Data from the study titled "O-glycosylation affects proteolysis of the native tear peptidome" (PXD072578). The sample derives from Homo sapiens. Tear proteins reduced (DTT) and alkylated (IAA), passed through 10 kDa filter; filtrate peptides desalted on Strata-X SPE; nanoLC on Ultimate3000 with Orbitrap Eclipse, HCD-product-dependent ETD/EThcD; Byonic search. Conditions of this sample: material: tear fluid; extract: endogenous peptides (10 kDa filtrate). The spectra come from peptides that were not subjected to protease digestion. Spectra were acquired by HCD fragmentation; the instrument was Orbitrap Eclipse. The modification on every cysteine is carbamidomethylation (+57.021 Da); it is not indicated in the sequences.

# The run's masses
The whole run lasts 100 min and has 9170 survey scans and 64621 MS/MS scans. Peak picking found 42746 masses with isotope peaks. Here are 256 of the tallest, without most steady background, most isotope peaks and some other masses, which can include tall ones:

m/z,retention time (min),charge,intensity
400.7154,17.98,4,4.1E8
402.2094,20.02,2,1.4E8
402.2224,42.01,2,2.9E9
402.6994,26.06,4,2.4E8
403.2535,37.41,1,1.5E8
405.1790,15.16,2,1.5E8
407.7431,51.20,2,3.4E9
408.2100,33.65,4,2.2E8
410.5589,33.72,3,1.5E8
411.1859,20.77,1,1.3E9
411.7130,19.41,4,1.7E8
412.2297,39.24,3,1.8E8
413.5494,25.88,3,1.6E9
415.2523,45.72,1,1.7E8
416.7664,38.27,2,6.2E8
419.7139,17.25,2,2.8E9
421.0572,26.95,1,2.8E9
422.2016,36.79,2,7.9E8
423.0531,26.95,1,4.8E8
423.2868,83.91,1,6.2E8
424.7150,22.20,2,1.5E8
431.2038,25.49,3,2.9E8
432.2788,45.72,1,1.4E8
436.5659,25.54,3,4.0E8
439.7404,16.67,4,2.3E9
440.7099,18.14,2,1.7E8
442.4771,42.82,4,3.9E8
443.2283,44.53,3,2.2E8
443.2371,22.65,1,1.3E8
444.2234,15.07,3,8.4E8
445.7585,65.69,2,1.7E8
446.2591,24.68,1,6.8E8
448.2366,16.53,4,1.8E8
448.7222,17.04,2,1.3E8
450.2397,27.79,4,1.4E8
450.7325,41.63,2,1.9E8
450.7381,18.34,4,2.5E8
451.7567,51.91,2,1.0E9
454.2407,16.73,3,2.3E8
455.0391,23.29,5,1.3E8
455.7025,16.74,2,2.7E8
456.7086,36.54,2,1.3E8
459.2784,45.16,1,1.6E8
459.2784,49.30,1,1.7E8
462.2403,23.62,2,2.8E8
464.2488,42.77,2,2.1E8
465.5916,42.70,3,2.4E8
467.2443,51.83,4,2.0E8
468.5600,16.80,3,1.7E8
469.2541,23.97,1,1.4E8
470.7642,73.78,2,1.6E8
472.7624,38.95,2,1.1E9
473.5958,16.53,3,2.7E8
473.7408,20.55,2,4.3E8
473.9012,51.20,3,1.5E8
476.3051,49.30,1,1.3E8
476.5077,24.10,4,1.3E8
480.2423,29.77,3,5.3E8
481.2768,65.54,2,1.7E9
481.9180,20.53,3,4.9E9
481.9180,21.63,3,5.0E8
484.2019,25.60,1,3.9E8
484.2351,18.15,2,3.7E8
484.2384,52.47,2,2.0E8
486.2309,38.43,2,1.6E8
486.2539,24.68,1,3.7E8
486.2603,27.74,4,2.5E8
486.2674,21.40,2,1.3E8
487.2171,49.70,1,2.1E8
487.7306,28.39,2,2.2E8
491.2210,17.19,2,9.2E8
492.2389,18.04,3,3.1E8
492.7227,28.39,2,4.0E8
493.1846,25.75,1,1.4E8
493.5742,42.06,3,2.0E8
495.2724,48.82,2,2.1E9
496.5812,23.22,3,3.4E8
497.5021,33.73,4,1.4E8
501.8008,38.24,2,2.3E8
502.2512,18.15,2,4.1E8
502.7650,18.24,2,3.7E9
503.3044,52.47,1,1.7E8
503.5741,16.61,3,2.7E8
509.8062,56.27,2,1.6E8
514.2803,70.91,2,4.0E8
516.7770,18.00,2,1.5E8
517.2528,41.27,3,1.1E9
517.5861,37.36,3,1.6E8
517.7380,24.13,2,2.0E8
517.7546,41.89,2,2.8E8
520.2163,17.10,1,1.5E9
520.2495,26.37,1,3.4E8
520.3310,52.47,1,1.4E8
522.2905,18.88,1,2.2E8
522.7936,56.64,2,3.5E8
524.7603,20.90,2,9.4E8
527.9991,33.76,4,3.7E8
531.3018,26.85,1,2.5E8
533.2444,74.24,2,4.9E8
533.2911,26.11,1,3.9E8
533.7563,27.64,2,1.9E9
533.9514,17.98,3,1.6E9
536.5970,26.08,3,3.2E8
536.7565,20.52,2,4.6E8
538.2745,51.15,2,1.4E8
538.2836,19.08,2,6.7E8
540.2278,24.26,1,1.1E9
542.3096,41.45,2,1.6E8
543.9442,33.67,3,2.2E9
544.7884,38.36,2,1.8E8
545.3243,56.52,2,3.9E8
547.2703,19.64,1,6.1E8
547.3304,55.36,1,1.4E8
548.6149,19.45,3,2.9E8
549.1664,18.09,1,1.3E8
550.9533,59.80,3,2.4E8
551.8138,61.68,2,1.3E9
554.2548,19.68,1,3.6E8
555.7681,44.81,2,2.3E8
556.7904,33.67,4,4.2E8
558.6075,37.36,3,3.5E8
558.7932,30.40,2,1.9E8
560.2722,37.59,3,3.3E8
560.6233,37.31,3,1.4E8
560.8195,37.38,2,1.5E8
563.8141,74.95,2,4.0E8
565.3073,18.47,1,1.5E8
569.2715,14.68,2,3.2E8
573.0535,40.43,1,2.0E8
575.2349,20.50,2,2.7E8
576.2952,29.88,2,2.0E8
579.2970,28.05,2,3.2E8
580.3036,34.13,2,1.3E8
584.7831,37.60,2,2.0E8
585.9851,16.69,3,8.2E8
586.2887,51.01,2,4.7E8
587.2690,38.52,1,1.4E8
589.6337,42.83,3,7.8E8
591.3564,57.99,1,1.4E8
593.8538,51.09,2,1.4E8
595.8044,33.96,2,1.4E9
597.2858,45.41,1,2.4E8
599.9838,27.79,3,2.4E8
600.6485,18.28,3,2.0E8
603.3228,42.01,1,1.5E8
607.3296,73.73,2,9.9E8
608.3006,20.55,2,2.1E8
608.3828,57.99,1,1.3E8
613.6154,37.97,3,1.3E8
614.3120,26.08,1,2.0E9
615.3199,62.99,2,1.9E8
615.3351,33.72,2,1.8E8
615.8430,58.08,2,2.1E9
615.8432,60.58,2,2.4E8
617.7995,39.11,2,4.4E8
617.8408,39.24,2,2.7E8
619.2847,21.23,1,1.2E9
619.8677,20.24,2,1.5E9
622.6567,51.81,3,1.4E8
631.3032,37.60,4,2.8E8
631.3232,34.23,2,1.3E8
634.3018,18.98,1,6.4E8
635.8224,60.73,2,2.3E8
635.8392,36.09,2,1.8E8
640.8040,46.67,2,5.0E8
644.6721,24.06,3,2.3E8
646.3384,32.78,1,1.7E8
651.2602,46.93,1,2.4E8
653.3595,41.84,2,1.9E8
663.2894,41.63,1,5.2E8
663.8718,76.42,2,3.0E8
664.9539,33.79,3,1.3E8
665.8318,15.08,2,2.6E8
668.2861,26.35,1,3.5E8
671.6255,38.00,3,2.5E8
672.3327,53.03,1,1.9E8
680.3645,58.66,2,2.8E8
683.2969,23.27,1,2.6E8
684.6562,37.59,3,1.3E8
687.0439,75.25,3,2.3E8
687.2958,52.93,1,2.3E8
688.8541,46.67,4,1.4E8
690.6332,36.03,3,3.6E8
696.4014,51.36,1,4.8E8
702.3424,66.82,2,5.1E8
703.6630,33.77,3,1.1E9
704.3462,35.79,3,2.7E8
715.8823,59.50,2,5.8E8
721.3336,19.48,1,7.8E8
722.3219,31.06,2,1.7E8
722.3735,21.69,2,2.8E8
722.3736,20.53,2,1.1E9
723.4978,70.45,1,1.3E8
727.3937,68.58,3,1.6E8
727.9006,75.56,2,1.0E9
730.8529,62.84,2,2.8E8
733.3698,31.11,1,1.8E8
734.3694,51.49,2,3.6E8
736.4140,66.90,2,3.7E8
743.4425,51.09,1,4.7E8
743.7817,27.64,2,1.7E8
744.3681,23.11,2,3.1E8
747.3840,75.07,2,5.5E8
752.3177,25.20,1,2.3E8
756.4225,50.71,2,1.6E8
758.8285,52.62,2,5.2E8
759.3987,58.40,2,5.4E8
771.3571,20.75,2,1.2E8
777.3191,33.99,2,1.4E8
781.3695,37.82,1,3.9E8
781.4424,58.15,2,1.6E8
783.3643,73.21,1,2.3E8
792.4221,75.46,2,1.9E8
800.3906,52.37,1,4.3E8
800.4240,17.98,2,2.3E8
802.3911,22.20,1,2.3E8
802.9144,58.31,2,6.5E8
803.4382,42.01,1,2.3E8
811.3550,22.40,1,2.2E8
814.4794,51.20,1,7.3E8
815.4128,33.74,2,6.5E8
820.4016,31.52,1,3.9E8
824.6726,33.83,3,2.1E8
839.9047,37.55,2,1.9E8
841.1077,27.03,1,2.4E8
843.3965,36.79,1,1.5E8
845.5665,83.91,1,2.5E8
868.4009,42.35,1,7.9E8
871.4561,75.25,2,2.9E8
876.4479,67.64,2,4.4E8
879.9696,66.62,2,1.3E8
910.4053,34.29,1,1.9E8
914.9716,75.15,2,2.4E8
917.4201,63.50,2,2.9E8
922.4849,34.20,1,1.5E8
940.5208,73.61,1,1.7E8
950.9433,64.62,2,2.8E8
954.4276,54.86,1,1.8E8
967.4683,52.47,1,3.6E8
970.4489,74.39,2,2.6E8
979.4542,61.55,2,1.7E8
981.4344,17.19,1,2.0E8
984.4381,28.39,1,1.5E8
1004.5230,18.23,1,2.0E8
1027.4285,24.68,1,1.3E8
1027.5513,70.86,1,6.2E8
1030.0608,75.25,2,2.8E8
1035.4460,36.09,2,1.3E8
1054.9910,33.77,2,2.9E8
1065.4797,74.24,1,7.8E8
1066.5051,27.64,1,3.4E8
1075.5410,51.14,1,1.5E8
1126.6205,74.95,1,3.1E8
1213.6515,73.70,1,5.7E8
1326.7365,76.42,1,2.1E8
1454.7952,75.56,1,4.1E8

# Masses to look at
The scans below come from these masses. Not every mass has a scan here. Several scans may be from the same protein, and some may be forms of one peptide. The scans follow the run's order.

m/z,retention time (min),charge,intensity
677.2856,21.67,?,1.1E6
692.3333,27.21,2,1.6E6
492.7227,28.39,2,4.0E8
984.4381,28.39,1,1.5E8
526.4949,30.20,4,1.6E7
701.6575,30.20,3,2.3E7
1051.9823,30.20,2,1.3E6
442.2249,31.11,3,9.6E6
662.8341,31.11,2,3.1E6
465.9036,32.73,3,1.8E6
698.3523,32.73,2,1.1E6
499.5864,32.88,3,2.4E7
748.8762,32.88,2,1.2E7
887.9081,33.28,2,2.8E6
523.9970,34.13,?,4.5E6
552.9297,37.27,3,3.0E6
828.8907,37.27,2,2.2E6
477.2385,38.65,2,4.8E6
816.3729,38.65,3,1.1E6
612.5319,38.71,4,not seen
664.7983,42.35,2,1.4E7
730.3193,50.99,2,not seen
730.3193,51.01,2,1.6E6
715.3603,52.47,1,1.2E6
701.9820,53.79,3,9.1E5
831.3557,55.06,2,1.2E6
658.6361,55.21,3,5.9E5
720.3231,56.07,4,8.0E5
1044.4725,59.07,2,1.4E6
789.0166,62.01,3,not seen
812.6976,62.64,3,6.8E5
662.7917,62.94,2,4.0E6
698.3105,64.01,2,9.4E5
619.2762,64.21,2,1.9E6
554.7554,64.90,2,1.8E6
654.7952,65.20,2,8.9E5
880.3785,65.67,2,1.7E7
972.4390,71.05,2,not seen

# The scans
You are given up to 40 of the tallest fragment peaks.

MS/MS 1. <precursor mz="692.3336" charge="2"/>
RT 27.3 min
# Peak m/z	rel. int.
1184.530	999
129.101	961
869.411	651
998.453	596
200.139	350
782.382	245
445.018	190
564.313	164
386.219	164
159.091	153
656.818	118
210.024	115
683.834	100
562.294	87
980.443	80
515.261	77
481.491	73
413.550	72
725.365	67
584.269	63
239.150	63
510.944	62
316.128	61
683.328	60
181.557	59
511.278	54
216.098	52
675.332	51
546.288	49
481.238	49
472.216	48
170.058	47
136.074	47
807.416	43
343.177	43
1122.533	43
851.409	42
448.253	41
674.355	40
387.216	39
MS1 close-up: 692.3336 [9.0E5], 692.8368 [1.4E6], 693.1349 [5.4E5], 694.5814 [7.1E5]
Rank 1: AKWESGYNTRAT
P(correct): 0.99
What each peak is:
m/z 1184.530: y10
m/z 869.411: y8
m/z 998.453: y9
m/z 200.139: b2
m/z 782.382: y7
m/z 386.219: b3
m/z 159.091: W immonium
m/z 656.818: y11++
m/z 562.294: y5
m/z 980.443: y9-H2O
m/z 515.261: b4
m/z 725.365: y6
m/z 316.128: int WE
m/z 683.328: p-H2O++
m/z 216.098: int NT
m/z 136.074: Y immonium
m/z 851.409: y8-H2O
m/z 448.253: y4

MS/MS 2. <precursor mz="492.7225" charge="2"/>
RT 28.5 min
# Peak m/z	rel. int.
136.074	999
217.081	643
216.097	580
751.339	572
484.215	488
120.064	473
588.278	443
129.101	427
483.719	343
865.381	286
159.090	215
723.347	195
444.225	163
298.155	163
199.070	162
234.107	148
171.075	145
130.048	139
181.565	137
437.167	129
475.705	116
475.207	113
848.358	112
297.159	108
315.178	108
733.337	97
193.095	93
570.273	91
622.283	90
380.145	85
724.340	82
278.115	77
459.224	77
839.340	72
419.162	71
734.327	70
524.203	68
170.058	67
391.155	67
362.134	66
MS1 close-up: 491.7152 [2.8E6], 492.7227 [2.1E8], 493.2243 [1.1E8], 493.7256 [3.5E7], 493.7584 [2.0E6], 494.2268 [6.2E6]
Rank 1: KWESGYNT
P(correct): 0.95
What each peak is:
m/z 136.074: Y immonium
m/z 217.081: y2-NH3
m/z 216.097: y2-H2O
m/z 751.339: b6
m/z 484.215: p-NH3++
m/z 120.064: y1
m/z 588.278: b5
m/z 483.719: p-H2O++
m/z 865.381: b7
m/z 159.090: W immonium
m/z 723.347: a6
m/z 444.225: b3
m/z 298.155: b2-NH3
m/z 234.107: y2
m/z 437.167: y4-NH3
m/z 848.358: b7-NH3
m/z 315.178: b2
m/z 733.337: b6-H2O
m/z 570.273: b5-H2O
m/z 380.145: y3-NH3
m/z 734.327: b6-NH3
m/z 524.203: y5-NH3

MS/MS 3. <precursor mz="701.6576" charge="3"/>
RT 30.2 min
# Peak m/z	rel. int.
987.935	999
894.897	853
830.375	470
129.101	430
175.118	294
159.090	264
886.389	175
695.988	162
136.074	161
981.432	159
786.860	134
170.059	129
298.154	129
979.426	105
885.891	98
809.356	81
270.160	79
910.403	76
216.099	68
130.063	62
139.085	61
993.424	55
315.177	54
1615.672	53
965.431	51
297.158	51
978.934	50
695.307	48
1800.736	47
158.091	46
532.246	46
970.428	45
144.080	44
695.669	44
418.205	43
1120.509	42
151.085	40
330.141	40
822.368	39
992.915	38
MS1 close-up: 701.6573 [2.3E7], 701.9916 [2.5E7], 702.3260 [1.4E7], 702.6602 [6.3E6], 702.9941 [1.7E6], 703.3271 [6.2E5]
Rank 1: KWESGYNTRATNYNAGDR
P(correct): 0.99
What each peak is:
m/z 987.935: y17++
m/z 894.897: y16++
m/z 830.375: y15++
m/z 175.118: y1
m/z 159.090: W immonium
m/z 886.389: y16-NH3++
m/z 695.988: p-NH3+++
m/z 136.074: Y immonium
m/z 981.432: y9
m/z 786.860: y14++
m/z 298.154: b2-NH3
m/z 979.426: y17-NH3++
m/z 885.891: y16-H2O++
m/z 809.356: y7
m/z 910.403: y8
m/z 216.099: int NT
m/z 315.177: b2
m/z 978.934: y17-H2O++
m/z 695.307: y6
m/z 158.091: y1-NH3
m/z 532.246: y5
m/z 418.205: y4
m/z 1120.509: y10-NH3
m/z 330.141: y3-NH3

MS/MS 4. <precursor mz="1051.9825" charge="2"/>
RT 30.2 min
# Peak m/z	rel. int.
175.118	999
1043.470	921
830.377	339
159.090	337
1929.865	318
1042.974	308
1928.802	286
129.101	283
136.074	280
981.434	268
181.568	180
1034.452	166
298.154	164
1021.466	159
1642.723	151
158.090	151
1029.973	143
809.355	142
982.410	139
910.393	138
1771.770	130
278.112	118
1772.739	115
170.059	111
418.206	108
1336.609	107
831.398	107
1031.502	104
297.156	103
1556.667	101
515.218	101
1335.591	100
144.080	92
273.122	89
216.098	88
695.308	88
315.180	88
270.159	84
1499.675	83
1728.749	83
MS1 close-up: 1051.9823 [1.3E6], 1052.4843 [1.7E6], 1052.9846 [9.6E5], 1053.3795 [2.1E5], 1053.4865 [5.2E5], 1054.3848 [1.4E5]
Same neutral mass as scan 3, at another charge and at about the same time. Recurring here: scan 3's b2, y1, y4, y6, y7, y8, y9 and y15++.
Rank 1: KWESGYNTRATNYNAGDR
P(correct): 0.90
What each peak is:
m/z 175.118: y1
m/z 1043.470: p-NH3++
m/z 830.377: y15++
m/z 159.090: W immonium
m/z 1042.974: p-H2O++
m/z 136.074: Y immonium
m/z 981.434: y9
m/z 298.154: b2-NH3
m/z 1642.723: y15-NH3
m/z 158.090: y1-NH3
m/z 809.355: y7
m/z 910.393: y8
m/z 1771.770: y16-NH3
m/z 278.112: int YN
m/z 418.206: y4
m/z 515.218: y5-NH3
m/z 1335.591: y12-NH3
m/z 273.122: y2-NH3
m/z 216.098: int NT
m/z 695.308: y6
m/z 315.180: b2

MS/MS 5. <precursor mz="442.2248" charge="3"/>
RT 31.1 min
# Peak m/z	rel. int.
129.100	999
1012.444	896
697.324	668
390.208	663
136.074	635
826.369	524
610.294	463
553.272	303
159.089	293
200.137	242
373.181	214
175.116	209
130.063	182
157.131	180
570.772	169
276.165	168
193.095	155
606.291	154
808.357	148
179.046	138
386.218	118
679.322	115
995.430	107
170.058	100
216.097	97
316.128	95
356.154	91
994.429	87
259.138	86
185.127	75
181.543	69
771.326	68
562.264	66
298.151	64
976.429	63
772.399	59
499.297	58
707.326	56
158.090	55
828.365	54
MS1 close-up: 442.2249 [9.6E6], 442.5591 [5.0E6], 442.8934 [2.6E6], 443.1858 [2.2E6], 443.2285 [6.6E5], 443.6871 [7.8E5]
Rank 1: LAKWESGYNTR
P(correct): 0.99
What each peak is:
m/z 1012.444: y8
m/z 697.324: y6
m/z 390.208: y3
m/z 136.074: Y immonium
m/z 826.369: y7
m/z 610.294: y5
m/z 553.272: y4
m/z 159.089: W immonium
m/z 200.137: int AK
m/z 373.181: y3-NH3
m/z 175.116: y1
m/z 157.131: a2
m/z 570.772: y9++
m/z 276.165: y2
m/z 606.291: y10++
m/z 808.357: y7-H2O
m/z 386.218: int AKW
m/z 679.322: y6-H2O
m/z 995.430: y8-NH3
m/z 216.097: int NT
m/z 316.128: int WE
m/z 994.429: y8-H2O
m/z 259.138: y2-NH3
m/z 185.127: b2
m/z 562.264: y9-NH3++
m/z 772.399: b7
m/z 499.297: b4
m/z 158.090: y1-NH3

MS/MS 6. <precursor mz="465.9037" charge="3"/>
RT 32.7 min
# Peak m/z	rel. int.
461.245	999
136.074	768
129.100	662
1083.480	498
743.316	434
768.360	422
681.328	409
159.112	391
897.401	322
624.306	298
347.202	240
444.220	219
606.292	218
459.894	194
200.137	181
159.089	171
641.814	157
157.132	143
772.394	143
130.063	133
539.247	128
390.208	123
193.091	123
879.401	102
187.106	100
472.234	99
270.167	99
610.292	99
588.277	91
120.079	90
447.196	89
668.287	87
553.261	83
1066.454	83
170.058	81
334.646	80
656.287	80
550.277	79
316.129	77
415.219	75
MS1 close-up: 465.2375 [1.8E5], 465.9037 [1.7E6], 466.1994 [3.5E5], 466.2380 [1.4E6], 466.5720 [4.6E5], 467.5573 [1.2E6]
Against scan 5, the neutral mass is about 71.04 Da heavier. Recurring here: that scan's b7. Shifted by that mass: that scan's y2 to 347.202 (y3 here), y3 to 461.245 (y4 here), y4 to 624.306 (y5 here), y5 to 681.328 (y6 here), y6 to 768.360 (y7 here).
Rank 1: LAKWESGYNTRA
P(correct): 0.99
What each peak is:
m/z 461.245: y4
m/z 136.074: Y immonium
m/z 1083.480: y9
m/z 768.360: y7
m/z 681.328: y6
m/z 897.401: y8
m/z 624.306: y5
m/z 347.202: y3
m/z 444.220: y4-NH3
m/z 606.292: y10++
m/z 200.137: int AK
m/z 641.814: y11++
m/z 157.132: a2
m/z 772.394: b7
m/z 1066.454: y9-NH3
m/z 316.129: int WE

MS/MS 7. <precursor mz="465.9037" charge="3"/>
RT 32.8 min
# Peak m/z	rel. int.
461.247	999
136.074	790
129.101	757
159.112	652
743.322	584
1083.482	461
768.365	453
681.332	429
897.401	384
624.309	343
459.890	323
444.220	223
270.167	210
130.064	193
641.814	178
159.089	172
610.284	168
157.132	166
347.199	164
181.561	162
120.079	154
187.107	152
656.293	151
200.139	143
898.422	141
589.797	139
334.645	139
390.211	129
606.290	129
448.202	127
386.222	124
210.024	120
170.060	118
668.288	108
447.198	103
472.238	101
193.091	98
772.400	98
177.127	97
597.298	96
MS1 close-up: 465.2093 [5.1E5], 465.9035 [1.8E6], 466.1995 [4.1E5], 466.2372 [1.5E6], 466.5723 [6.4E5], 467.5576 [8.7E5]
Same precursor as scan 6 and at about the same time. The peaks in common include that scan's y4, y5, y6, y7, y8, y9, y10++ and y11++.
Rank 1: LAKWESGYNTRA
P(correct): 0.99
What each peak is:
m/z 461.247: y4
m/z 136.074: Y immonium
m/z 1083.482: y9
m/z 768.365: y7
m/z 681.332: y6
m/z 897.401: y8
m/z 624.309: y5
m/z 444.220: y4-NH3
m/z 641.814: y11++
m/z 159.089: W immonium
m/z 157.132: a2
m/z 347.199: y3
m/z 200.139: int AK
m/z 606.290: y10++
m/z 772.400: b7
m/z 597.298: y10-H2O++

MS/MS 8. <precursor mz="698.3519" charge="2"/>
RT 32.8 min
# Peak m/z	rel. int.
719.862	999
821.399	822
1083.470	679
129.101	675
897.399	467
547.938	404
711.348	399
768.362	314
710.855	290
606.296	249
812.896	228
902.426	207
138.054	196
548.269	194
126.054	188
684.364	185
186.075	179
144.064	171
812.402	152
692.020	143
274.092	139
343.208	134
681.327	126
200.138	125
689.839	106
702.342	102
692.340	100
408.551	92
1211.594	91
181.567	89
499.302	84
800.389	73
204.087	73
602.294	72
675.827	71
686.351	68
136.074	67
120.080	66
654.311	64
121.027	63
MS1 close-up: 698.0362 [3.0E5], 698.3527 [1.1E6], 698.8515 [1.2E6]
The same neutral mass as scan 6, at another charge and at about the same time. Recurring here: that scan's y6, y7, y8, y9 and y10++.
Rank 1: LAKWESGYNTRA
P(correct): 0.90
What each peak is:
m/z 1083.470: y9
m/z 897.399: y8
m/z 768.362: y7
m/z 606.296: y10++
m/z 681.327: y6
m/z 689.839: p-NH3++
m/z 1211.594: y10
m/z 499.302: b4
m/z 136.074: Y immonium

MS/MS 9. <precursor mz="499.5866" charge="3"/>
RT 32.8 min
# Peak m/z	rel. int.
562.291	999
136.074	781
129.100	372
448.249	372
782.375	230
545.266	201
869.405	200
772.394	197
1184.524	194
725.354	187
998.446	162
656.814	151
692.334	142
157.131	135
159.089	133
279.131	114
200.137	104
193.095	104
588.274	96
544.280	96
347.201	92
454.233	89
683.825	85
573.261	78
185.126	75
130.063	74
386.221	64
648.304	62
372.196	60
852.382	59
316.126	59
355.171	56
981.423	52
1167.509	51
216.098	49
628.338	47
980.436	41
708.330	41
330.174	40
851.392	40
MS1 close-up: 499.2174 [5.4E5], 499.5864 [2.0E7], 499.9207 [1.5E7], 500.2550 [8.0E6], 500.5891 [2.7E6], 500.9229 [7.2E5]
Against scan 6, this peptide measures about 101.05 Da heavier. Recurring here: scan 6's b7. Shifted by that mass: that scan's y3 to 448.249 (y4 here), y4 to 562.291 (y5 here), y5 to 725.354 (y6 here), y6 to 782.375 (y7 here), y7 to 869.405 (y8 here).
Rank 1: LAKWESGYNTRAT
P(correct): 0.99
What each peak is:
m/z 562.291: y5
m/z 136.074: Y immonium
m/z 448.249: y4
m/z 782.375: y7
m/z 545.266: y5-NH3
m/z 869.405: y8
m/z 772.394: b7
m/z 1184.524: y10
m/z 725.354: y6
m/z 998.446: y9
m/z 656.814: y11++
m/z 692.334: y12++
m/z 157.131: a2
m/z 159.089: W immonium
m/z 200.137: int AK
m/z 544.280: y5-H2O
m/z 347.201: y3
m/z 683.825: y12-NH3++
m/z 185.126: b2
m/z 648.304: y11-NH3++
m/z 372.196: int NTR
m/z 852.382: y8-NH3
m/z 316.126: int WE
m/z 981.423: y9-NH3
m/z 1167.509: y10-NH3
m/z 216.098: int NT
m/z 628.338: b5
m/z 980.436: y9-H2O
m/z 708.330: y6-NH3
m/z 330.174: y3-NH3
m/z 851.392: y8-H2O

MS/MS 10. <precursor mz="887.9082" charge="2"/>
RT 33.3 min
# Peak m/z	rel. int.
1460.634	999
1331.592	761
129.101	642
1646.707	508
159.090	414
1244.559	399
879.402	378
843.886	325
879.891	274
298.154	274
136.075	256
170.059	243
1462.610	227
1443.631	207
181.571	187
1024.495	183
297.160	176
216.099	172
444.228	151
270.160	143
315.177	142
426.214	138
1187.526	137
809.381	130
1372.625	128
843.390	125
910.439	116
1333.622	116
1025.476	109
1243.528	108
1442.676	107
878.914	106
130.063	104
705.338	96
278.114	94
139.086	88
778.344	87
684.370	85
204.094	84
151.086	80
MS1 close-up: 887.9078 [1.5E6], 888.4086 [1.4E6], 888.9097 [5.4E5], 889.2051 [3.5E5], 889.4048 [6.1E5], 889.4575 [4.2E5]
Relative to scan 2, the neutral mass is about 790.37 Da heavier. Shared peaks include scan 2's b2 and b3. Shifted by that mass: that scan's y1 to 910.439 (y8 here), y2 to 1024.495 (y9 here).
Rank 1: KWESGYNTRATNYNA
P(correct): 0.99
What each peak is:
m/z 1460.634: y13
m/z 1331.592: y12
m/z 1646.707: y14
m/z 159.090: W immonium
m/z 1244.559: y11
m/z 879.402: p-NH3++
m/z 298.154: b2-NH3
m/z 136.075: Y immonium
m/z 1443.631: y13-NH3
m/z 1024.495: y9
m/z 216.099: int NT
m/z 444.228: b3
m/z 315.177: b2
m/z 426.214: b3-H2O
m/z 1187.526: y10
m/z 809.381: y7
m/z 843.390: b14++
m/z 910.439: y8
m/z 878.914: p-H2O++
m/z 278.114: int YN

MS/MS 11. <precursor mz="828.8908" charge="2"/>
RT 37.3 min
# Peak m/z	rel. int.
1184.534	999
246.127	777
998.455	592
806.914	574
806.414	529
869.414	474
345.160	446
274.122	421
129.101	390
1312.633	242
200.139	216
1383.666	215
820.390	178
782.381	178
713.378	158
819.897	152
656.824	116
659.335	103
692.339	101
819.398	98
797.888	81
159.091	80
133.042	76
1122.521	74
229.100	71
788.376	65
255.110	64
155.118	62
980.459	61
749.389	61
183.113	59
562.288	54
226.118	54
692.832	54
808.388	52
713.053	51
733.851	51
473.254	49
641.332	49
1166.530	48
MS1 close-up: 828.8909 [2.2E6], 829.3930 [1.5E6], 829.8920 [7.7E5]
Relative to scan 9, the neutral mass is about 160.03 Da heavier. Shared peaks include that scan's y5, y7, y8, y9, y10, y11++ and y12++. Moved by the same mass: scan 9's b2 to 345.160 (b3 here), b5 to 788.376 (b6 here).
Rank 1: CLAKWESGYNTRAT
P(correct): 0.99
What each peak is:
m/z 1184.534: y10
m/z 246.127: a2
m/z 998.455: y9
m/z 869.414: y8
m/z 345.160: b3
m/z 274.122: b2
m/z 1312.633: y11
m/z 200.139: int AK
m/z 1383.666: y12
m/z 820.390: p-NH3++
m/z 782.381: y7
m/z 819.897: p-H2O++
m/z 656.824: y11++
m/z 659.335: b5
m/z 692.339: y12++
m/z 159.091: W immonium
m/z 133.042: a1
m/z 788.376: b6
m/z 562.288: y5
m/z 733.851: b12++
m/z 473.254: b4
m/z 641.332: b5-H2O
m/z 1166.530: y10-H2O

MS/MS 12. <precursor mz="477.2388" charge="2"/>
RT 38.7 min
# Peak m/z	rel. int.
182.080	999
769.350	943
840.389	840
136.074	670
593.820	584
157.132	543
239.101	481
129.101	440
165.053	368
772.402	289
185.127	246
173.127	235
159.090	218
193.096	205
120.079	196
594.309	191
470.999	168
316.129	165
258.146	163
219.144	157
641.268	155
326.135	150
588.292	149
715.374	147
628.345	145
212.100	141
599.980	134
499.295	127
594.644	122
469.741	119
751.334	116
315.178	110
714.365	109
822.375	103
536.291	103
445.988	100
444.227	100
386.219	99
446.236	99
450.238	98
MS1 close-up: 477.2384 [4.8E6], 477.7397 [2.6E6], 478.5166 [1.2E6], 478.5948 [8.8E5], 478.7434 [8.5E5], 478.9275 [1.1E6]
Compared with scan 5, the neutral mass is about 371.19 Da lighter. Shared peaks include that scan's b2, b4 and b7. Shifted by that mass: scan 5's y4 to 182.080 (y1 here), y5 to 239.101 (y2 here), y6 to 326.135 (y3 here), y8 to 641.268 (y5 here).
Rank 1: LAKWESGY
P(correct): 0.99
What each peak is:
m/z 182.080: y1
m/z 769.350: y6
m/z 840.389: y7
m/z 136.074: Y immonium
m/z 157.132: a2
m/z 239.101: y2
m/z 772.402: b7
m/z 185.127: b2
m/z 159.090: W immonium
m/z 316.129: int WE
m/z 641.268: y5
m/z 326.135: y3
m/z 715.374: b6
m/z 628.345: b5
m/z 499.295: b4
m/z 751.334: y6-H2O
m/z 315.178: int KW
m/z 822.375: y7-H2O
m/z 386.219: int AKW

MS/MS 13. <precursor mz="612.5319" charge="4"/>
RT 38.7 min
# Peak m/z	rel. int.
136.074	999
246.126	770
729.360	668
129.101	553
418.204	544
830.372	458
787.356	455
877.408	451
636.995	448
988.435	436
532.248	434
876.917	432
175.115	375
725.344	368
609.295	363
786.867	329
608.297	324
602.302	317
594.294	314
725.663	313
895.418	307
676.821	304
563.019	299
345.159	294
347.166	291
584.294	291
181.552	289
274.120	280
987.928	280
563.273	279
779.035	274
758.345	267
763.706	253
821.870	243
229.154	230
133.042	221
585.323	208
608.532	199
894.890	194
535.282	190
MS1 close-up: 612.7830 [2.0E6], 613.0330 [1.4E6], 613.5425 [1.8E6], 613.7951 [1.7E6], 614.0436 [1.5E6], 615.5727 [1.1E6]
Against scan 3, the neutral mass is about 344.15 Da heavier. Shared peaks include that scan's y4, y5, y14++, y15++, y16++ and y17++.
Rank 1: CLAKWESGYNTRATNYNAGDR
P(correct): 0.99
What each peak is:
m/z 136.074: Y immonium
m/z 246.126: a2
m/z 418.204: y4
m/z 830.372: y15++
m/z 988.435: y17++ iso1
m/z 532.248: y5
m/z 876.917: b15++
m/z 725.344: y19+++
m/z 786.867: y14++
m/z 676.821: y12++
m/z 345.159: b3
m/z 347.166: y3
m/z 274.120: b2
m/z 987.928: y17++
m/z 758.345: y13++
m/z 821.870: y15-NH3++
m/z 133.042: a1
m/z 894.890: y16++

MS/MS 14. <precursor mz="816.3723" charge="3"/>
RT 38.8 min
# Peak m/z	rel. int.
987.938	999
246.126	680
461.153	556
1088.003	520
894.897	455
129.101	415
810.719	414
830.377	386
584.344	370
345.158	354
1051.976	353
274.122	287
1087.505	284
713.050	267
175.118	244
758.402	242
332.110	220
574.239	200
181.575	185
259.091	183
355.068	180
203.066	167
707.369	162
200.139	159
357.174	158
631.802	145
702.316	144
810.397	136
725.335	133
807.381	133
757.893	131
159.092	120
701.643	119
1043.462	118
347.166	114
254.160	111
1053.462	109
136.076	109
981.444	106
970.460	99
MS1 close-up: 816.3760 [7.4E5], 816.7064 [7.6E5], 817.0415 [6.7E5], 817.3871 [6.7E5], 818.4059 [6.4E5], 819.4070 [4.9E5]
Same neutral mass as scan 13, at another charge and at about the same time. The peaks in common include scan 13's b2, b3, y3, y15++, y16++ and y17++.
Rank 1: CLAKWESGYNTRATNYNAGDR
P(correct): 0.90
What each peak is:
m/z 987.938: y17++
m/z 246.126: a2
m/z 1088.003: y19++ iso1
m/z 894.897: y16++
m/z 830.377: y15++
m/z 345.158: b3
m/z 1051.976: y18++
m/z 274.122: b2
m/z 1087.505: y19++
m/z 175.118: y1
m/z 200.139: int AK
m/z 725.335: b12-NH3++
m/z 159.092: W immonium
m/z 1043.462: y18-NH3++
m/z 347.166: y3
m/z 136.076: Y immonium
m/z 981.444: y9

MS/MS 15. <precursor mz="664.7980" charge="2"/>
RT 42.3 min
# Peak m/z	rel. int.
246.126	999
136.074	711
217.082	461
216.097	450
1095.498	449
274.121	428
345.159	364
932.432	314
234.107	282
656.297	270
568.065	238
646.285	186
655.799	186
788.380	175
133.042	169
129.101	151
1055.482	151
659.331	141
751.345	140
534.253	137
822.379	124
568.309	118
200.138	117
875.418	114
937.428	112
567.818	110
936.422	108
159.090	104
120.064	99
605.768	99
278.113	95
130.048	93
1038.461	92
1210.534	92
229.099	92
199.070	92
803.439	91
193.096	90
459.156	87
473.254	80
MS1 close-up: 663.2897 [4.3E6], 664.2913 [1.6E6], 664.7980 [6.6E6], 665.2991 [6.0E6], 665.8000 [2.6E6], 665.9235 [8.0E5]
Compared with scan 11, this peptide measures about 328.19 Da lighter. Recurring here: that scan's b2, b3, b4, b5 and b6. Shifted by that mass: scan 11's y5 to 234.107 (y2 here), y12 to 1055.482 (y9 here).
Rank 1: CLAKWESGYNT
P(correct): 0.99
What each peak is:
m/z 246.126: a2
m/z 136.074: Y immonium
m/z 217.082: y2-NH3
m/z 216.097: y2-H2O
m/z 1095.498: b9
m/z 274.121: b2
m/z 345.159: b3
m/z 932.432: b8
m/z 234.107: y2
m/z 656.297: p-NH3++
m/z 655.799: p-H2O++
m/z 788.380: b6
m/z 133.042: a1
m/z 1055.482: y9
m/z 659.331: b5
m/z 200.138: int AK
m/z 875.418: b7
m/z 159.090: W immonium
m/z 120.064: y1
m/z 278.113: int YN
m/z 1038.461: y9-NH3
m/z 473.254: b4

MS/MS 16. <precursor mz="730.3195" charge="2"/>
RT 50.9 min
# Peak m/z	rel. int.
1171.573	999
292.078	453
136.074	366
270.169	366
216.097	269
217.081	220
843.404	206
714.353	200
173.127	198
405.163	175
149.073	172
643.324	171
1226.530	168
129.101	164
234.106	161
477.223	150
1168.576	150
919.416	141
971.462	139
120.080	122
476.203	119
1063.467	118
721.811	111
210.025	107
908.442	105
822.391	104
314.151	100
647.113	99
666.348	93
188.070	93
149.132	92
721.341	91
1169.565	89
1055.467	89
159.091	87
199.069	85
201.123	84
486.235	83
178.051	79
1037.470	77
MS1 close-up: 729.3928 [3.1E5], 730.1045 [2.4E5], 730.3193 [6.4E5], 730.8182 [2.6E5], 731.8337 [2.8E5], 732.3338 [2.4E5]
Relative to scan 15, the neutral mass is about 131.04 Da heavier. Shared peaks include that scan's y2 and y9. Shifted by that mass: that scan's b2 to 405.163 (b3 here), b3 to 476.203 (b4 here), b6 to 919.416 (b7 here), b8 to 1063.467 (b9 here), b9 to 1226.530 (b10 here).
Rank 1: MCLAKWESGYNT
P(correct): 0.99
What each peak is:
m/z 292.078: b2
m/z 136.074: Y immonium
m/z 216.097: y2-H2O
m/z 217.081: y2-NH3
m/z 405.163: b3
m/z 1226.530: b10
m/z 234.106: y2
m/z 1168.576: y10
m/z 919.416: b7
m/z 476.203: b4
m/z 1063.467: b9
m/z 721.811: p-NH3++
m/z 1055.467: y9
m/z 159.091: W immonium
m/z 1037.470: y9-H2O

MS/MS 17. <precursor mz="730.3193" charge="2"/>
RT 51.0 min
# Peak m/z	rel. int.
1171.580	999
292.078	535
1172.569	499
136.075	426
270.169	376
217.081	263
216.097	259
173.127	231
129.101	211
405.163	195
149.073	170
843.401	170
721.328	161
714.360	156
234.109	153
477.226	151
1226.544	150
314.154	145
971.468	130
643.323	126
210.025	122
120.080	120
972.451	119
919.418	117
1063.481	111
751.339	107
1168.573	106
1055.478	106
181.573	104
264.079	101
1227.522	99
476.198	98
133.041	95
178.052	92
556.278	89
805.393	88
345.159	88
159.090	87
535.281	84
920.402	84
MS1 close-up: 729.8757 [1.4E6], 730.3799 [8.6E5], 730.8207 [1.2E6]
Same precursor as scan 16 and at about the same time. Shared peaks include scan 16's b3, b4, b7, b9, b10, y2, y9 and y10.
Rank 1: MCLAKWESGYNT
P(correct): 0.99
What each peak is:
m/z 292.078: b2
m/z 136.075: Y immonium
m/z 217.081: y2-NH3
m/z 216.097: y2-H2O
m/z 405.163: b3
m/z 721.328: p-H2O++
m/z 234.109: y2
m/z 1226.544: b10
m/z 919.418: b7
m/z 1063.481: b9
m/z 1168.573: y10
m/z 1055.478: y9
m/z 264.079: a2
m/z 476.198: b4
m/z 345.159: int CLA
m/z 159.090: W immonium

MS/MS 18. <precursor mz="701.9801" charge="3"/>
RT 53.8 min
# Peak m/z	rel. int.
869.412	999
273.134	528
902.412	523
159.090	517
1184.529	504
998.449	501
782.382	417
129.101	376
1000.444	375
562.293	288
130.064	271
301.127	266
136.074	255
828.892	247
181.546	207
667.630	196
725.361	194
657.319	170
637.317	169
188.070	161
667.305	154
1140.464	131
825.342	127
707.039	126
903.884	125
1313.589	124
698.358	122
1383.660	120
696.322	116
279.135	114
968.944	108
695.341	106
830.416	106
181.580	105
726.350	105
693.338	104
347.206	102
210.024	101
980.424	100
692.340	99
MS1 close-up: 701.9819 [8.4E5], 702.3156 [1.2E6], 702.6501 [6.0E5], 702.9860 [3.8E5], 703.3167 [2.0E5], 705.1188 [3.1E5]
Relative to scan 11, this peptide measures about 447.15 Da heavier. The peaks in common include scan 11's y5, y7, y8, y9, y10, y12 and y12++.
Rank 1: NWM(ox)CLAKWESGYNTRAT
P(correct): 0.99
What each peak is:
m/z 869.412: y8
m/z 273.134: a2
m/z 902.412: y15++
m/z 159.090: W immonium
m/z 1184.529: y10
m/z 998.449: y9
m/z 782.382: y7
m/z 562.293: y5
m/z 301.127: b2
m/z 136.074: Y immonium
m/z 828.892: y14++
m/z 725.361: y6
m/z 1383.660: y12
m/z 347.206: y3
m/z 980.424: y9-H2O
m/z 692.340: y12++

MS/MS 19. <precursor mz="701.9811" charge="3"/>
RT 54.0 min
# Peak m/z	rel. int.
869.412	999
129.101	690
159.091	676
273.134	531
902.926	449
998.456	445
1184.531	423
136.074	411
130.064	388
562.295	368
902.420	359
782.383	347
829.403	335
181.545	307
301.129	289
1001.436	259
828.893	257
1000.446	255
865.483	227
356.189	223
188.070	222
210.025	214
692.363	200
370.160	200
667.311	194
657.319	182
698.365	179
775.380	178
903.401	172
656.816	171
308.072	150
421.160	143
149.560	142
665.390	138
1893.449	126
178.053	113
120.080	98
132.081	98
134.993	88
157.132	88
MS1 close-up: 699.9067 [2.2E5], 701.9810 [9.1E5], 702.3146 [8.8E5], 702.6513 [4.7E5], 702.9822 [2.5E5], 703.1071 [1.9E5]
Same precursor as scan 18 and at about the same time. The peaks in common include scan 18's b2, y5, y7, y8, y9, y10, y14++ and y15++.
Rank 1: NWM(ox)CLAKWESGYNTRAT
P(correct): 0.99
What each peak is:
m/z 869.412: y8
m/z 159.091: W immonium
m/z 273.134: a2
m/z 902.926: y15++ iso1
m/z 998.456: y9
m/z 1184.531: y10
m/z 136.074: Y immonium
m/z 562.295: y5
m/z 902.420: y15++
m/z 782.383: y7
m/z 301.129: b2
m/z 828.893: y14++
m/z 657.319: y11++ iso1
m/z 903.401: b7-NH3
m/z 656.816: y11++
m/z 308.072: int M(ox)C
m/z 421.160: int M(ox)CL

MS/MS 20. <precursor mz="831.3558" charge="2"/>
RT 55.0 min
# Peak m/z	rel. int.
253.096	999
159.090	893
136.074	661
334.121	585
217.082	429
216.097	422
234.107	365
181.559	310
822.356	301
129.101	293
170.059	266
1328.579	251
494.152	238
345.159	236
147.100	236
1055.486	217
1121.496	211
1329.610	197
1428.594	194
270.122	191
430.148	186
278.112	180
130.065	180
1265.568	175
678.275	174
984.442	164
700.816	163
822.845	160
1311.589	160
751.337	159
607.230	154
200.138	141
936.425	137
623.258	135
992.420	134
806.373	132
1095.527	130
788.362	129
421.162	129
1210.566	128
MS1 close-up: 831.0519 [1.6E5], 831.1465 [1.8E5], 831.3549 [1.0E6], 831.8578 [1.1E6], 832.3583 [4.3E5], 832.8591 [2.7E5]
Compared with scan 16, the neutral mass is about 202.07 Da heavier. The peaks in common include scan 16's y2 and y9. Moved by the same mass: that scan's b2 to 494.152 (b3 here), b3 to 607.230 (b4 here), b4 to 678.275 (b5 here), b7 to 1121.496 (b8 here), b9 to 1265.568 (b10 here).
Rank 1: WM(ox)CLAKWESGYNT
P(correct): 0.99
What each peak is:
m/z 159.090: W immonium
m/z 136.074: Y immonium
m/z 334.121: b2
m/z 217.082: y2-NH3
m/z 216.097: y2-H2O
m/z 234.107: y2
m/z 822.356: p-H2O++
m/z 1328.579: y11
m/z 494.152: b3
m/z 345.159: int CLA
m/z 1055.486: y9
m/z 1121.496: b8
m/z 1428.594: b11
m/z 270.122: b2-CH4SO
m/z 278.112: int YN
m/z 1265.568: b10
m/z 678.275: b5
m/z 984.442: y8
m/z 822.845: p-NH3++
m/z 1311.589: y11-NH3
m/z 607.230: b4
m/z 200.138: int AK
m/z 806.373: b6
m/z 788.362: b6-H2O

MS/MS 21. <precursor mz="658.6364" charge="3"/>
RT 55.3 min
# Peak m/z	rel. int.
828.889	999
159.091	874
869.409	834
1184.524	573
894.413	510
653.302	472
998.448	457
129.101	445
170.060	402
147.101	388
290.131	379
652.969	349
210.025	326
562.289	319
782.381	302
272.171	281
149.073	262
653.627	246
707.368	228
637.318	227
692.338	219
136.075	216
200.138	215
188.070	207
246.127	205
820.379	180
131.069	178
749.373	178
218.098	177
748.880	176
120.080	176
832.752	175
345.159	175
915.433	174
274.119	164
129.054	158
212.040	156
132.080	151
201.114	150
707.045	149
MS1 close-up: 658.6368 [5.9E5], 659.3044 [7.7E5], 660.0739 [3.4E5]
Against scan 11, the neutral mass is about 317.12 Da heavier. Recurring here: scan 11's y5, y7, y8, y9, y10 and y12++.
Rank 1: WMCLAKWESGYNTRAT
P(correct): 0.99
What each peak is:
m/z 828.889: y14++
m/z 159.091: W immonium
m/z 869.409: y8
m/z 1184.524: y10
m/z 894.413: y15++
m/z 653.302: p-NH3+++ iso1
m/z 998.448: y9
m/z 290.131: a2
m/z 652.969: p-NH3+++
m/z 562.289: y5
m/z 782.381: y7
m/z 692.338: y12++
m/z 136.075: Y immonium
m/z 200.138: int AK
m/z 246.127: int CL-CO
m/z 820.379: y14-NH3++
m/z 748.880: y13++
m/z 345.159: int CLA
m/z 274.119: int CL

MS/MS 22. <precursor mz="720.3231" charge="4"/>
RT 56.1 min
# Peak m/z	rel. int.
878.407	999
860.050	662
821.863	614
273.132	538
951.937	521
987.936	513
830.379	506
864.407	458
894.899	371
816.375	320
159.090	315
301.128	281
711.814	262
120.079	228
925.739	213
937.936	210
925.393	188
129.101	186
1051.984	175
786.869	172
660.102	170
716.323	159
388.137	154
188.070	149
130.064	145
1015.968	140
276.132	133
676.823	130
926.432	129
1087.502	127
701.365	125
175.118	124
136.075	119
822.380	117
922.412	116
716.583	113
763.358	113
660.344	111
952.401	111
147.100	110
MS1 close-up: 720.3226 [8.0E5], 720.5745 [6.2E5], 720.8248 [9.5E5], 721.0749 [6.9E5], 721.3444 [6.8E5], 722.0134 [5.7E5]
Relative to scan 13, the neutral mass is about 431.16 Da heavier. The peaks in common include scan 13's y12++, y14++, y15++, y16++ and y17++.
Rank 1: NWMCLAKWESGYNTRATNYNAGDR
P(correct): 0.90
What each peak is:
m/z 860.050: y22+++
m/z 821.863: y15-NH3++
m/z 273.132: a2
m/z 987.936: y17++
m/z 830.379: y15++
m/z 894.899: y16++
m/z 816.375: y21+++
m/z 159.090: W immonium
m/z 301.128: b2
m/z 1051.984: y18++
m/z 786.869: y14++
m/z 676.823: y12++
m/z 1087.502: y19++
m/z 175.118: y1
m/z 136.075: Y immonium

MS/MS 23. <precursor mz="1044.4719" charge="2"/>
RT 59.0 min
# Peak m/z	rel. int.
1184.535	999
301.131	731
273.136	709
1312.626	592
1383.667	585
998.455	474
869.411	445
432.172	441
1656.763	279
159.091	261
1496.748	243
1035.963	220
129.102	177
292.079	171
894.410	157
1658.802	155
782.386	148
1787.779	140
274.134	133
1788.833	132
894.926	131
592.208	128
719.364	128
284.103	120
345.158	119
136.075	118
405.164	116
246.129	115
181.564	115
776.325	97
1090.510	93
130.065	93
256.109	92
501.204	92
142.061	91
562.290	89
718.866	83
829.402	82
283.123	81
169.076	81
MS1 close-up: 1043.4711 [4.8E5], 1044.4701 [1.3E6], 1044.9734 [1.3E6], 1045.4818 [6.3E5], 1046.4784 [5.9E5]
Relative to scan 18, the neutral mass is about 15.99 Da lighter. Shared peaks include that scan's b2, y5, y7, y8, y9, y10 and y12. Moved by the same mass, divided by the ion's charge: that scan's y15++ to 894.410.
Rank 1: NWMCLAKWESGYNTRAT
P(correct): 0.99
What each peak is:
m/z 1184.535: y10
m/z 301.131: b2
m/z 273.136: a2
m/z 1312.626: y11
m/z 1383.667: y12
m/z 998.455: y9
m/z 869.411: y8
m/z 432.172: b3
m/z 1656.763: y14
m/z 159.091: W immonium
m/z 1496.748: y13
m/z 1035.963: p-NH3++
m/z 292.079: int MC
m/z 894.410: y15++
m/z 782.386: y7
m/z 592.208: b4
m/z 284.103: b2-NH3
m/z 345.158: int CLA
m/z 136.075: Y immonium
m/z 405.164: int MCL
m/z 776.325: b6
m/z 1090.510: b8
m/z 562.290: y5
m/z 283.123: b2-H2O

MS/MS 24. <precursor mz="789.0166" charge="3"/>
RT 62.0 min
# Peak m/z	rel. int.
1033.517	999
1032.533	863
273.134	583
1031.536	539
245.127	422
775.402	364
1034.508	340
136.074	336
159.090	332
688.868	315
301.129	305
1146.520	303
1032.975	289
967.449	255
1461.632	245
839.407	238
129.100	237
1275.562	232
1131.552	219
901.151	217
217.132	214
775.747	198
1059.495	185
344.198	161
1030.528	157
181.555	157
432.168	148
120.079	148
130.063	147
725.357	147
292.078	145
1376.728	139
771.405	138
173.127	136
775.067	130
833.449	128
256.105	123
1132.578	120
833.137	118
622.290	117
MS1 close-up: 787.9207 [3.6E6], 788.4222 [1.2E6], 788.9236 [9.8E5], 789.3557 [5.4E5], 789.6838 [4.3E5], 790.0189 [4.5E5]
Relative to scan 23, this peptide measures about 277.10 Da heavier. The peaks in common include that scan's b2 and b3. Moved by the same mass: scan 23's y5 to 839.407 (y7 here), y7 to 1059.495 (y9 here), y8 to 1146.520 (y10 here), y9 to 1275.562 (y11 here), y10 to 1461.632 (y12 here).
Rank 1: NWMCLAKWESGYNTRATNY
P(correct): 0.90
What each peak is:
m/z 273.134: a2
m/z 136.074: Y immonium
m/z 159.090: W immonium
m/z 301.129: b2
m/z 1146.520: y10
m/z 1032.975: y17++
m/z 967.449: y16++
m/z 1461.632: y12
m/z 839.407: y7
m/z 1275.562: y11
m/z 1059.495: y9
m/z 432.168: b3
m/z 725.357: y6

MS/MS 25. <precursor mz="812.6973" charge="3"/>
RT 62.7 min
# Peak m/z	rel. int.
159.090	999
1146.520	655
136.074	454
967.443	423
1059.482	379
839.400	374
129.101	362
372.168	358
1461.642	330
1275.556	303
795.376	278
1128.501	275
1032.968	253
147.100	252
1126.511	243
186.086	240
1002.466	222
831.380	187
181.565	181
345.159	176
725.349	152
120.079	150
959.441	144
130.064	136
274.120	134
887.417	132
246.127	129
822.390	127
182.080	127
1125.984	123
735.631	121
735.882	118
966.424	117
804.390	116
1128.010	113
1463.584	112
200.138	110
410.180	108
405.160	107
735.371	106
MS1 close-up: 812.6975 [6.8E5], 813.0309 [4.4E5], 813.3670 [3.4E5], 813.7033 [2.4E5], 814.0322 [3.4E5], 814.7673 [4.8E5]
Against scan 24, this peptide measures about 71.04 Da heavier. The peaks in common include that scan's y6, y7, y9, y10, y11, y12, y16++ and y17++. Moved by the same mass: scan 24's b2 to 372.168 (b3 here).
Rank 1: ANWMCLAKWESGYNTRATNY
P(correct): 0.99
What each peak is:
m/z 159.090: W immonium
m/z 1146.520: y10
m/z 136.074: Y immonium
m/z 967.443: y16++
m/z 1059.482: y9
m/z 839.400: y7
m/z 372.168: b3
m/z 1461.642: y12
m/z 1275.556: y11
m/z 795.376: y13++
m/z 1128.501: y10-H2O
m/z 1032.968: y17++
m/z 186.086: b2
m/z 1002.466: y8
m/z 345.159: int CLA
m/z 725.349: y6
m/z 274.120: int CL
m/z 887.417: y15++
m/z 246.127: int CL-CO
m/z 182.080: y1
m/z 1128.010: b19++
m/z 200.138: int AK
m/z 405.160: int MCL

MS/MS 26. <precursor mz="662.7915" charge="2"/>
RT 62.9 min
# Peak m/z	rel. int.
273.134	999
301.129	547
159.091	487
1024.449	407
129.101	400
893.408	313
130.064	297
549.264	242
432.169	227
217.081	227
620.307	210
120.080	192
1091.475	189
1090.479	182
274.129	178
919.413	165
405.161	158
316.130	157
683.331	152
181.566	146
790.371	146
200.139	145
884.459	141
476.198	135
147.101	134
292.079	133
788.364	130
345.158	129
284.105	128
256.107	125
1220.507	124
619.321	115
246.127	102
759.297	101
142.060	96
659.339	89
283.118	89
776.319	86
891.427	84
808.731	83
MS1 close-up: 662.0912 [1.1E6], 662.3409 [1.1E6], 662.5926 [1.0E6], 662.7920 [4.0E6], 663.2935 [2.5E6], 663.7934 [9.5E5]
Relative to scan 23, the neutral mass is about 763.36 Da lighter. The peaks in common include that scan's b2, b3 and b6. Shifted by that mass: that scan's y11 to 549.264 (y4 here), y12 to 620.307 (y5 here), y14 to 893.408 (y7 here).
Rank 1: NWMCLAKWES
P(correct): 0.99
What each peak is:
m/z 273.134: a2
m/z 301.129: b2
m/z 159.091: W immonium
m/z 1024.449: y8
m/z 893.408: y7
m/z 549.264: y4
m/z 432.169: b3
m/z 217.081: y2-H2O
m/z 620.307: y5
m/z 1091.475: b8 iso1
m/z 1090.479: b8
m/z 405.161: int MCL
m/z 316.130: int WE
m/z 200.139: int AK
m/z 476.198: int MCLA
m/z 292.079: int MC
m/z 345.158: int CLA
m/z 284.105: b2-NH3
m/z 759.297: b6-NH3
m/z 283.118: b2-H2O
m/z 776.319: b6

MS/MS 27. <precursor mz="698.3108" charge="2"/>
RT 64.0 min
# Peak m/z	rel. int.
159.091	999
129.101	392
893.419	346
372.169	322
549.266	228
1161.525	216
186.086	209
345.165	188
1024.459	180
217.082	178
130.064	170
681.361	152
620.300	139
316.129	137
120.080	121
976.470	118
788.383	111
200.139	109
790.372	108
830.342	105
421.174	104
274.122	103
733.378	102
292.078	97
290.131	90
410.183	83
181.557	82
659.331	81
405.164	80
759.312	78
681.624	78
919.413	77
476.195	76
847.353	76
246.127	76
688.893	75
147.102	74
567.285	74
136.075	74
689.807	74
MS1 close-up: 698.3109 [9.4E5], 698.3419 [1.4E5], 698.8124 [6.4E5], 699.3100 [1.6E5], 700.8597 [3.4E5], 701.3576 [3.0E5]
Relative to scan 26, this peptide measures about 71.04 Da heavier. Recurring here: scan 26's y4, y5, y7 and y8. Shifted by that mass: scan 26's b2 to 372.169 (b3 here), b6 to 847.353 (b7 here), b8 to 1161.525 (b9 here).
Rank 1: ANWMCLAKWES
P(correct): 0.99
What each peak is:
m/z 159.091: W immonium
m/z 893.419: y7
m/z 372.169: b3
m/z 549.266: y4
m/z 1161.525: b9
m/z 186.086: b2
m/z 1024.459: y8
m/z 217.082: y2-H2O
m/z 620.300: y5
m/z 316.129: int WE
m/z 200.139: int AK
m/z 830.342: b7-NH3
m/z 421.174: y3
m/z 274.122: int CL
m/z 733.378: y6
m/z 292.078: int MC
m/z 405.164: int MCL
m/z 476.195: int MCLA
m/z 847.353: b7
m/z 246.127: int CL-CO
m/z 689.807: p-NH3++

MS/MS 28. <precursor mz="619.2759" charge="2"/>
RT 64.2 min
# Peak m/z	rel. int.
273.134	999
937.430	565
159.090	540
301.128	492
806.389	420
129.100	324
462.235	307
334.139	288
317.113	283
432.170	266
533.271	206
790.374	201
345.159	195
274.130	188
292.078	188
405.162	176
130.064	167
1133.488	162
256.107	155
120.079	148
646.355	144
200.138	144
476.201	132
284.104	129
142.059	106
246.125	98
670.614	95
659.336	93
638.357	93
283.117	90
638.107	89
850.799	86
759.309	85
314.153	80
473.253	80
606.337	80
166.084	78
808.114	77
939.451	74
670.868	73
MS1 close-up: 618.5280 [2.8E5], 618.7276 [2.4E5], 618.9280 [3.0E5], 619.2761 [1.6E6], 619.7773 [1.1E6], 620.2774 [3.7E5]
Relative to scan 26, this peptide measures about 87.03 Da lighter. Recurring here: that scan's b2 and b3. Shifted by that mass: scan 26's y4 to 462.235 (y3 here), y5 to 533.271 (y4 here), y7 to 806.389 (y6 here), y8 to 937.430 (y7 here).
Rank 1: NWMCLAKWE
P(correct): 0.99
What each peak is:
m/z 273.134: a2
m/z 937.430: y7
m/z 159.090: W immonium
m/z 301.128: b2
m/z 806.389: y6
m/z 462.235: y3
m/z 334.139: y2
m/z 432.170: b3
m/z 533.271: y4
m/z 345.159: int CLA
m/z 292.078: int MC
m/z 405.162: int MCL
m/z 646.355: y5
m/z 200.138: int AK
m/z 476.201: int MCLA
m/z 284.104: b2-NH3
m/z 283.117: b2-H2O
m/z 473.253: int CLAK

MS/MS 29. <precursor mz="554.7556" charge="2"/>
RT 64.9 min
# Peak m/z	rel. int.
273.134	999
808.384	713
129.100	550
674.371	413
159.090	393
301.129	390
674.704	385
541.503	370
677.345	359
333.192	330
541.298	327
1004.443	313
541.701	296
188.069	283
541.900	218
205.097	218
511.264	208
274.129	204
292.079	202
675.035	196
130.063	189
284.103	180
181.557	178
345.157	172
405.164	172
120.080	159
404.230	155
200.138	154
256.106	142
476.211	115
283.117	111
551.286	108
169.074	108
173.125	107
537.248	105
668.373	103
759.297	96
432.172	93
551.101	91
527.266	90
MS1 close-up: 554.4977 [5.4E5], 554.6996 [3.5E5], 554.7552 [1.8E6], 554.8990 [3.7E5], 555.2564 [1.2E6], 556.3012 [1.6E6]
Relative to scan 28, this peptide measures about 129.04 Da lighter. Recurring here: that scan's b2 and b3. Moved by the same mass: scan 28's y2 to 205.097 (y1 here), y3 to 333.192 (y2 here), y4 to 404.230 (y3 here), y6 to 677.345 (y5 here), y7 to 808.384 (y6 here).
Rank 1: NWMCLAKW
P(correct): 0.99
What each peak is:
m/z 273.134: a2
m/z 808.384: y6
m/z 159.090: W immonium
m/z 301.129: b2
m/z 677.345: y5
m/z 333.192: y2
m/z 205.097: y1
m/z 292.079: int MC
m/z 284.103: b2-NH3
m/z 345.157: int CLA
m/z 405.164: int MCL
m/z 404.230: y3
m/z 200.138: int AK
m/z 283.117: b2-H2O
m/z 759.297: b6-NH3
m/z 432.172: b3

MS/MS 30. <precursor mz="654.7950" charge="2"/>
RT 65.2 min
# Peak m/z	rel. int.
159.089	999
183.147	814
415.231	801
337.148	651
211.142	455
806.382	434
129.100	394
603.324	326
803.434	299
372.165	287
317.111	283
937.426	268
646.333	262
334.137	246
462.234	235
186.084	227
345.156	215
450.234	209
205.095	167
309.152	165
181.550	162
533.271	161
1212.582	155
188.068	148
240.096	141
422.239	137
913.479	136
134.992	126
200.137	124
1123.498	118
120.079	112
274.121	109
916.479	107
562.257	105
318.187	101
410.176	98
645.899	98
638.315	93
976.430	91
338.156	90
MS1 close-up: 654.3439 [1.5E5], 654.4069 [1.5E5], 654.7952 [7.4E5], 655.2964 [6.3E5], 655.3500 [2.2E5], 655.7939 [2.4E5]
Relative to scan 28, the neutral mass is about 71.04 Da heavier. The peaks in common include scan 28's y2, y3, y4, y6 and y7. Shifted by that mass: that scan's b2 to 372.165 (b3 here).
Rank 1: ANWMCLAKWE
P(correct): 0.99
What each peak is:
m/z 159.089: W immonium
m/z 806.382: y6
m/z 372.165: b3
m/z 937.426: y7
m/z 334.137: y2
m/z 462.234: y3
m/z 186.084: b2
m/z 345.156: int CLA
m/z 533.271: y4
m/z 1123.498: y8
m/z 562.257: y8++

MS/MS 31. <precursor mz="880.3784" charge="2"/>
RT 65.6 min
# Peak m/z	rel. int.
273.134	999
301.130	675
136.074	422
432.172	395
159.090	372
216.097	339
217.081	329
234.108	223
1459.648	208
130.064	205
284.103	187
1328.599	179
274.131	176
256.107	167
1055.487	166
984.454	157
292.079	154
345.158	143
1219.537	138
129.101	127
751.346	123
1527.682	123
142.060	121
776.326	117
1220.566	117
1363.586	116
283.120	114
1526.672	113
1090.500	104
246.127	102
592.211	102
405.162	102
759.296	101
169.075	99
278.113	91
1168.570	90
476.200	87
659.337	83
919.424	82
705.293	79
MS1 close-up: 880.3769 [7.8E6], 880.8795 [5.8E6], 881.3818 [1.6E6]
Compared with scan 16, the neutral mass is about 300.12 Da heavier. Recurring here: that scan's y2, y9 and y10. Shifted by that mass: scan 16's b3 to 705.293 (b5 here), b4 to 776.326 (b6 here), b7 to 1219.537 (b9 here), b9 to 1363.586 (b11 here), b10 to 1526.672 (b12 here).
Rank 1: NWMCLAKWESGYNT
P(correct): 0.99
What each peak is:
m/z 273.134: a2
m/z 301.130: b2
m/z 136.074: Y immonium
m/z 432.172: b3
m/z 159.090: W immonium
m/z 216.097: y2-H2O
m/z 217.081: y2-NH3
m/z 234.108: y2
m/z 1459.648: y12
m/z 284.103: b2-NH3
m/z 1328.599: y11
m/z 1055.487: y9
m/z 984.454: y8
m/z 292.079: int MC
m/z 345.158: int CLA
m/z 1219.537: b9
m/z 1527.682: b12 iso1
m/z 776.326: b6
m/z 1363.586: b11
m/z 283.120: b2-H2O
m/z 1526.672: b12
m/z 1090.500: b8
m/z 592.211: b4
m/z 405.162: int MCL
m/z 759.296: b6-NH3
m/z 278.113: int YN
m/z 1168.570: y10
m/z 476.200: int MCLA
m/z 705.293: b5

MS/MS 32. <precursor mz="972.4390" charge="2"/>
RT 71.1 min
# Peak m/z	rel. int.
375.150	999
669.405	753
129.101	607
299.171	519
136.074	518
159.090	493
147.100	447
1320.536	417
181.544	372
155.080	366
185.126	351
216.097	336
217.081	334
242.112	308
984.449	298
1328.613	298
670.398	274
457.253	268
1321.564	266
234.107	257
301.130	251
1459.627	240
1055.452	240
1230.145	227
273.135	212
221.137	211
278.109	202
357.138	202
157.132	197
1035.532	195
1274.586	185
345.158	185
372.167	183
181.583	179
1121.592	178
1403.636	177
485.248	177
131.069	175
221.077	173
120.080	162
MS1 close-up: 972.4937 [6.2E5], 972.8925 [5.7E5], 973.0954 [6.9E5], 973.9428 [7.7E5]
Against scan 31, the neutral mass is about 184.12 Da heavier. Shared peaks include scan 31's y2, y8, y11 and y12. Moved by the same mass: that scan's b2 to 485.248 (b4 here), b9 to 1403.636 (b11 here).
Rank 1: LANWMCLAKWESGYNT
P(correct): 0.90
What each peak is:
m/z 299.171: b3
m/z 136.074: Y immonium
m/z 159.090: W immonium
m/z 185.126: b2
m/z 216.097: y2-H2O
m/z 217.081: y2-NH3
m/z 984.449: y8
m/z 1328.613: y11
m/z 457.253: a4
m/z 234.107: y2
m/z 1459.627: y12
m/z 157.132: a2
m/z 345.158: int CLA
m/z 372.167: int ANW
m/z 1403.636: b11
m/z 485.248: b4

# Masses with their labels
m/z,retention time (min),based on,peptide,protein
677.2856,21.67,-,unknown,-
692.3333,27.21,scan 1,AKWESGYNTRAT,LYZ
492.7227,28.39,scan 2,KWESGYNT,LYZ
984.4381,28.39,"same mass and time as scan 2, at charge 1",KWESGYNT,LYZ
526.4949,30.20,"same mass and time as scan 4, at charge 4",KWESGYNTRATNYNAGDR,LYZ
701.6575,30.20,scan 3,KWESGYNTRATNYNAGDR,LYZ
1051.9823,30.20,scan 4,KWESGYNTRATNYNAGDR,LYZ
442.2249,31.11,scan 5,LAKWESGYNTR,LYZ
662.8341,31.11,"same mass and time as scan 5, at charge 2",LAKWESGYNTR,LYZ
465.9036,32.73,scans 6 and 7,LAKWESGYNTRA,LYZ
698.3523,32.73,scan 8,LAKWESGYNTRA,LYZ
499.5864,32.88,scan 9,LAKWESGYNTRAT,LYZ
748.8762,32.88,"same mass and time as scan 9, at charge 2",LAKWESGYNTRAT,LYZ
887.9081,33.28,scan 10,KWESGYNTRATNYNA,LYZ
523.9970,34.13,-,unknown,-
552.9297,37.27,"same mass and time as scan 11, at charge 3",CLAKWESGYNTRAT,LYZ
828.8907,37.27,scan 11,CLAKWESGYNTRAT,LYZ
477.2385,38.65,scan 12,LAKWESGY,LYZ
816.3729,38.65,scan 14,CLAKWESGYNTRATNYNAGDR,LYZ
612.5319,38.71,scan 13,CLAKWESGYNTRATNYNAGDR,LYZ
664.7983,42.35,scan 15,CLAKWESGYNT,LYZ
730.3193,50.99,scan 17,MCLAKWESGYNT,LYZ
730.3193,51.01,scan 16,MCLAKWESGYNT,LYZ
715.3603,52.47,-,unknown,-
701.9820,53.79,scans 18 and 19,NWM(ox)CLAKWESGYNTRAT,LYZ
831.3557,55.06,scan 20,WM(ox)CLAKWESGYNT,LYZ
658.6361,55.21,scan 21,WMCLAKWESGYNTRAT,LYZ
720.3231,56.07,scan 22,NWMCLAKWESGYNTRATNYNAGDR,LYZ
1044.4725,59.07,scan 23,NWMCLAKWESGYNTRAT,LYZ
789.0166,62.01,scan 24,NWMCLAKWESGYNTRATNY,LYZ
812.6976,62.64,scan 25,ANWMCLAKWESGYNTRATNY,LYZ
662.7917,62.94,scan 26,NWMCLAKWES,LYZ
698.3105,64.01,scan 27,ANWMCLAKWES,LYZ
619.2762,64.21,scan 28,NWMCLAKWE,LYZ
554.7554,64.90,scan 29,NWMCLAKW,LYZ
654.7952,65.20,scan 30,ANWMCLAKWE,LYZ
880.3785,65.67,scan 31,NWMCLAKWESGYNT,LYZ
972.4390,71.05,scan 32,LANWMCLAKWESGYNT,LYZ

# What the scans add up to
- Scans 1, 2, 3, 4, 5, 6, 7, 8, 9, 10, 11, 12, 13, 14, 15, 16, 17, 18, 19, 20, 21, 22, 23, 24, 25, 26, 27, 28, 29, 30, 31 and 32: 25 peptides of Lysozyme C (LYZ, P61626). These scans cover residues 43-68 of its 148 residues.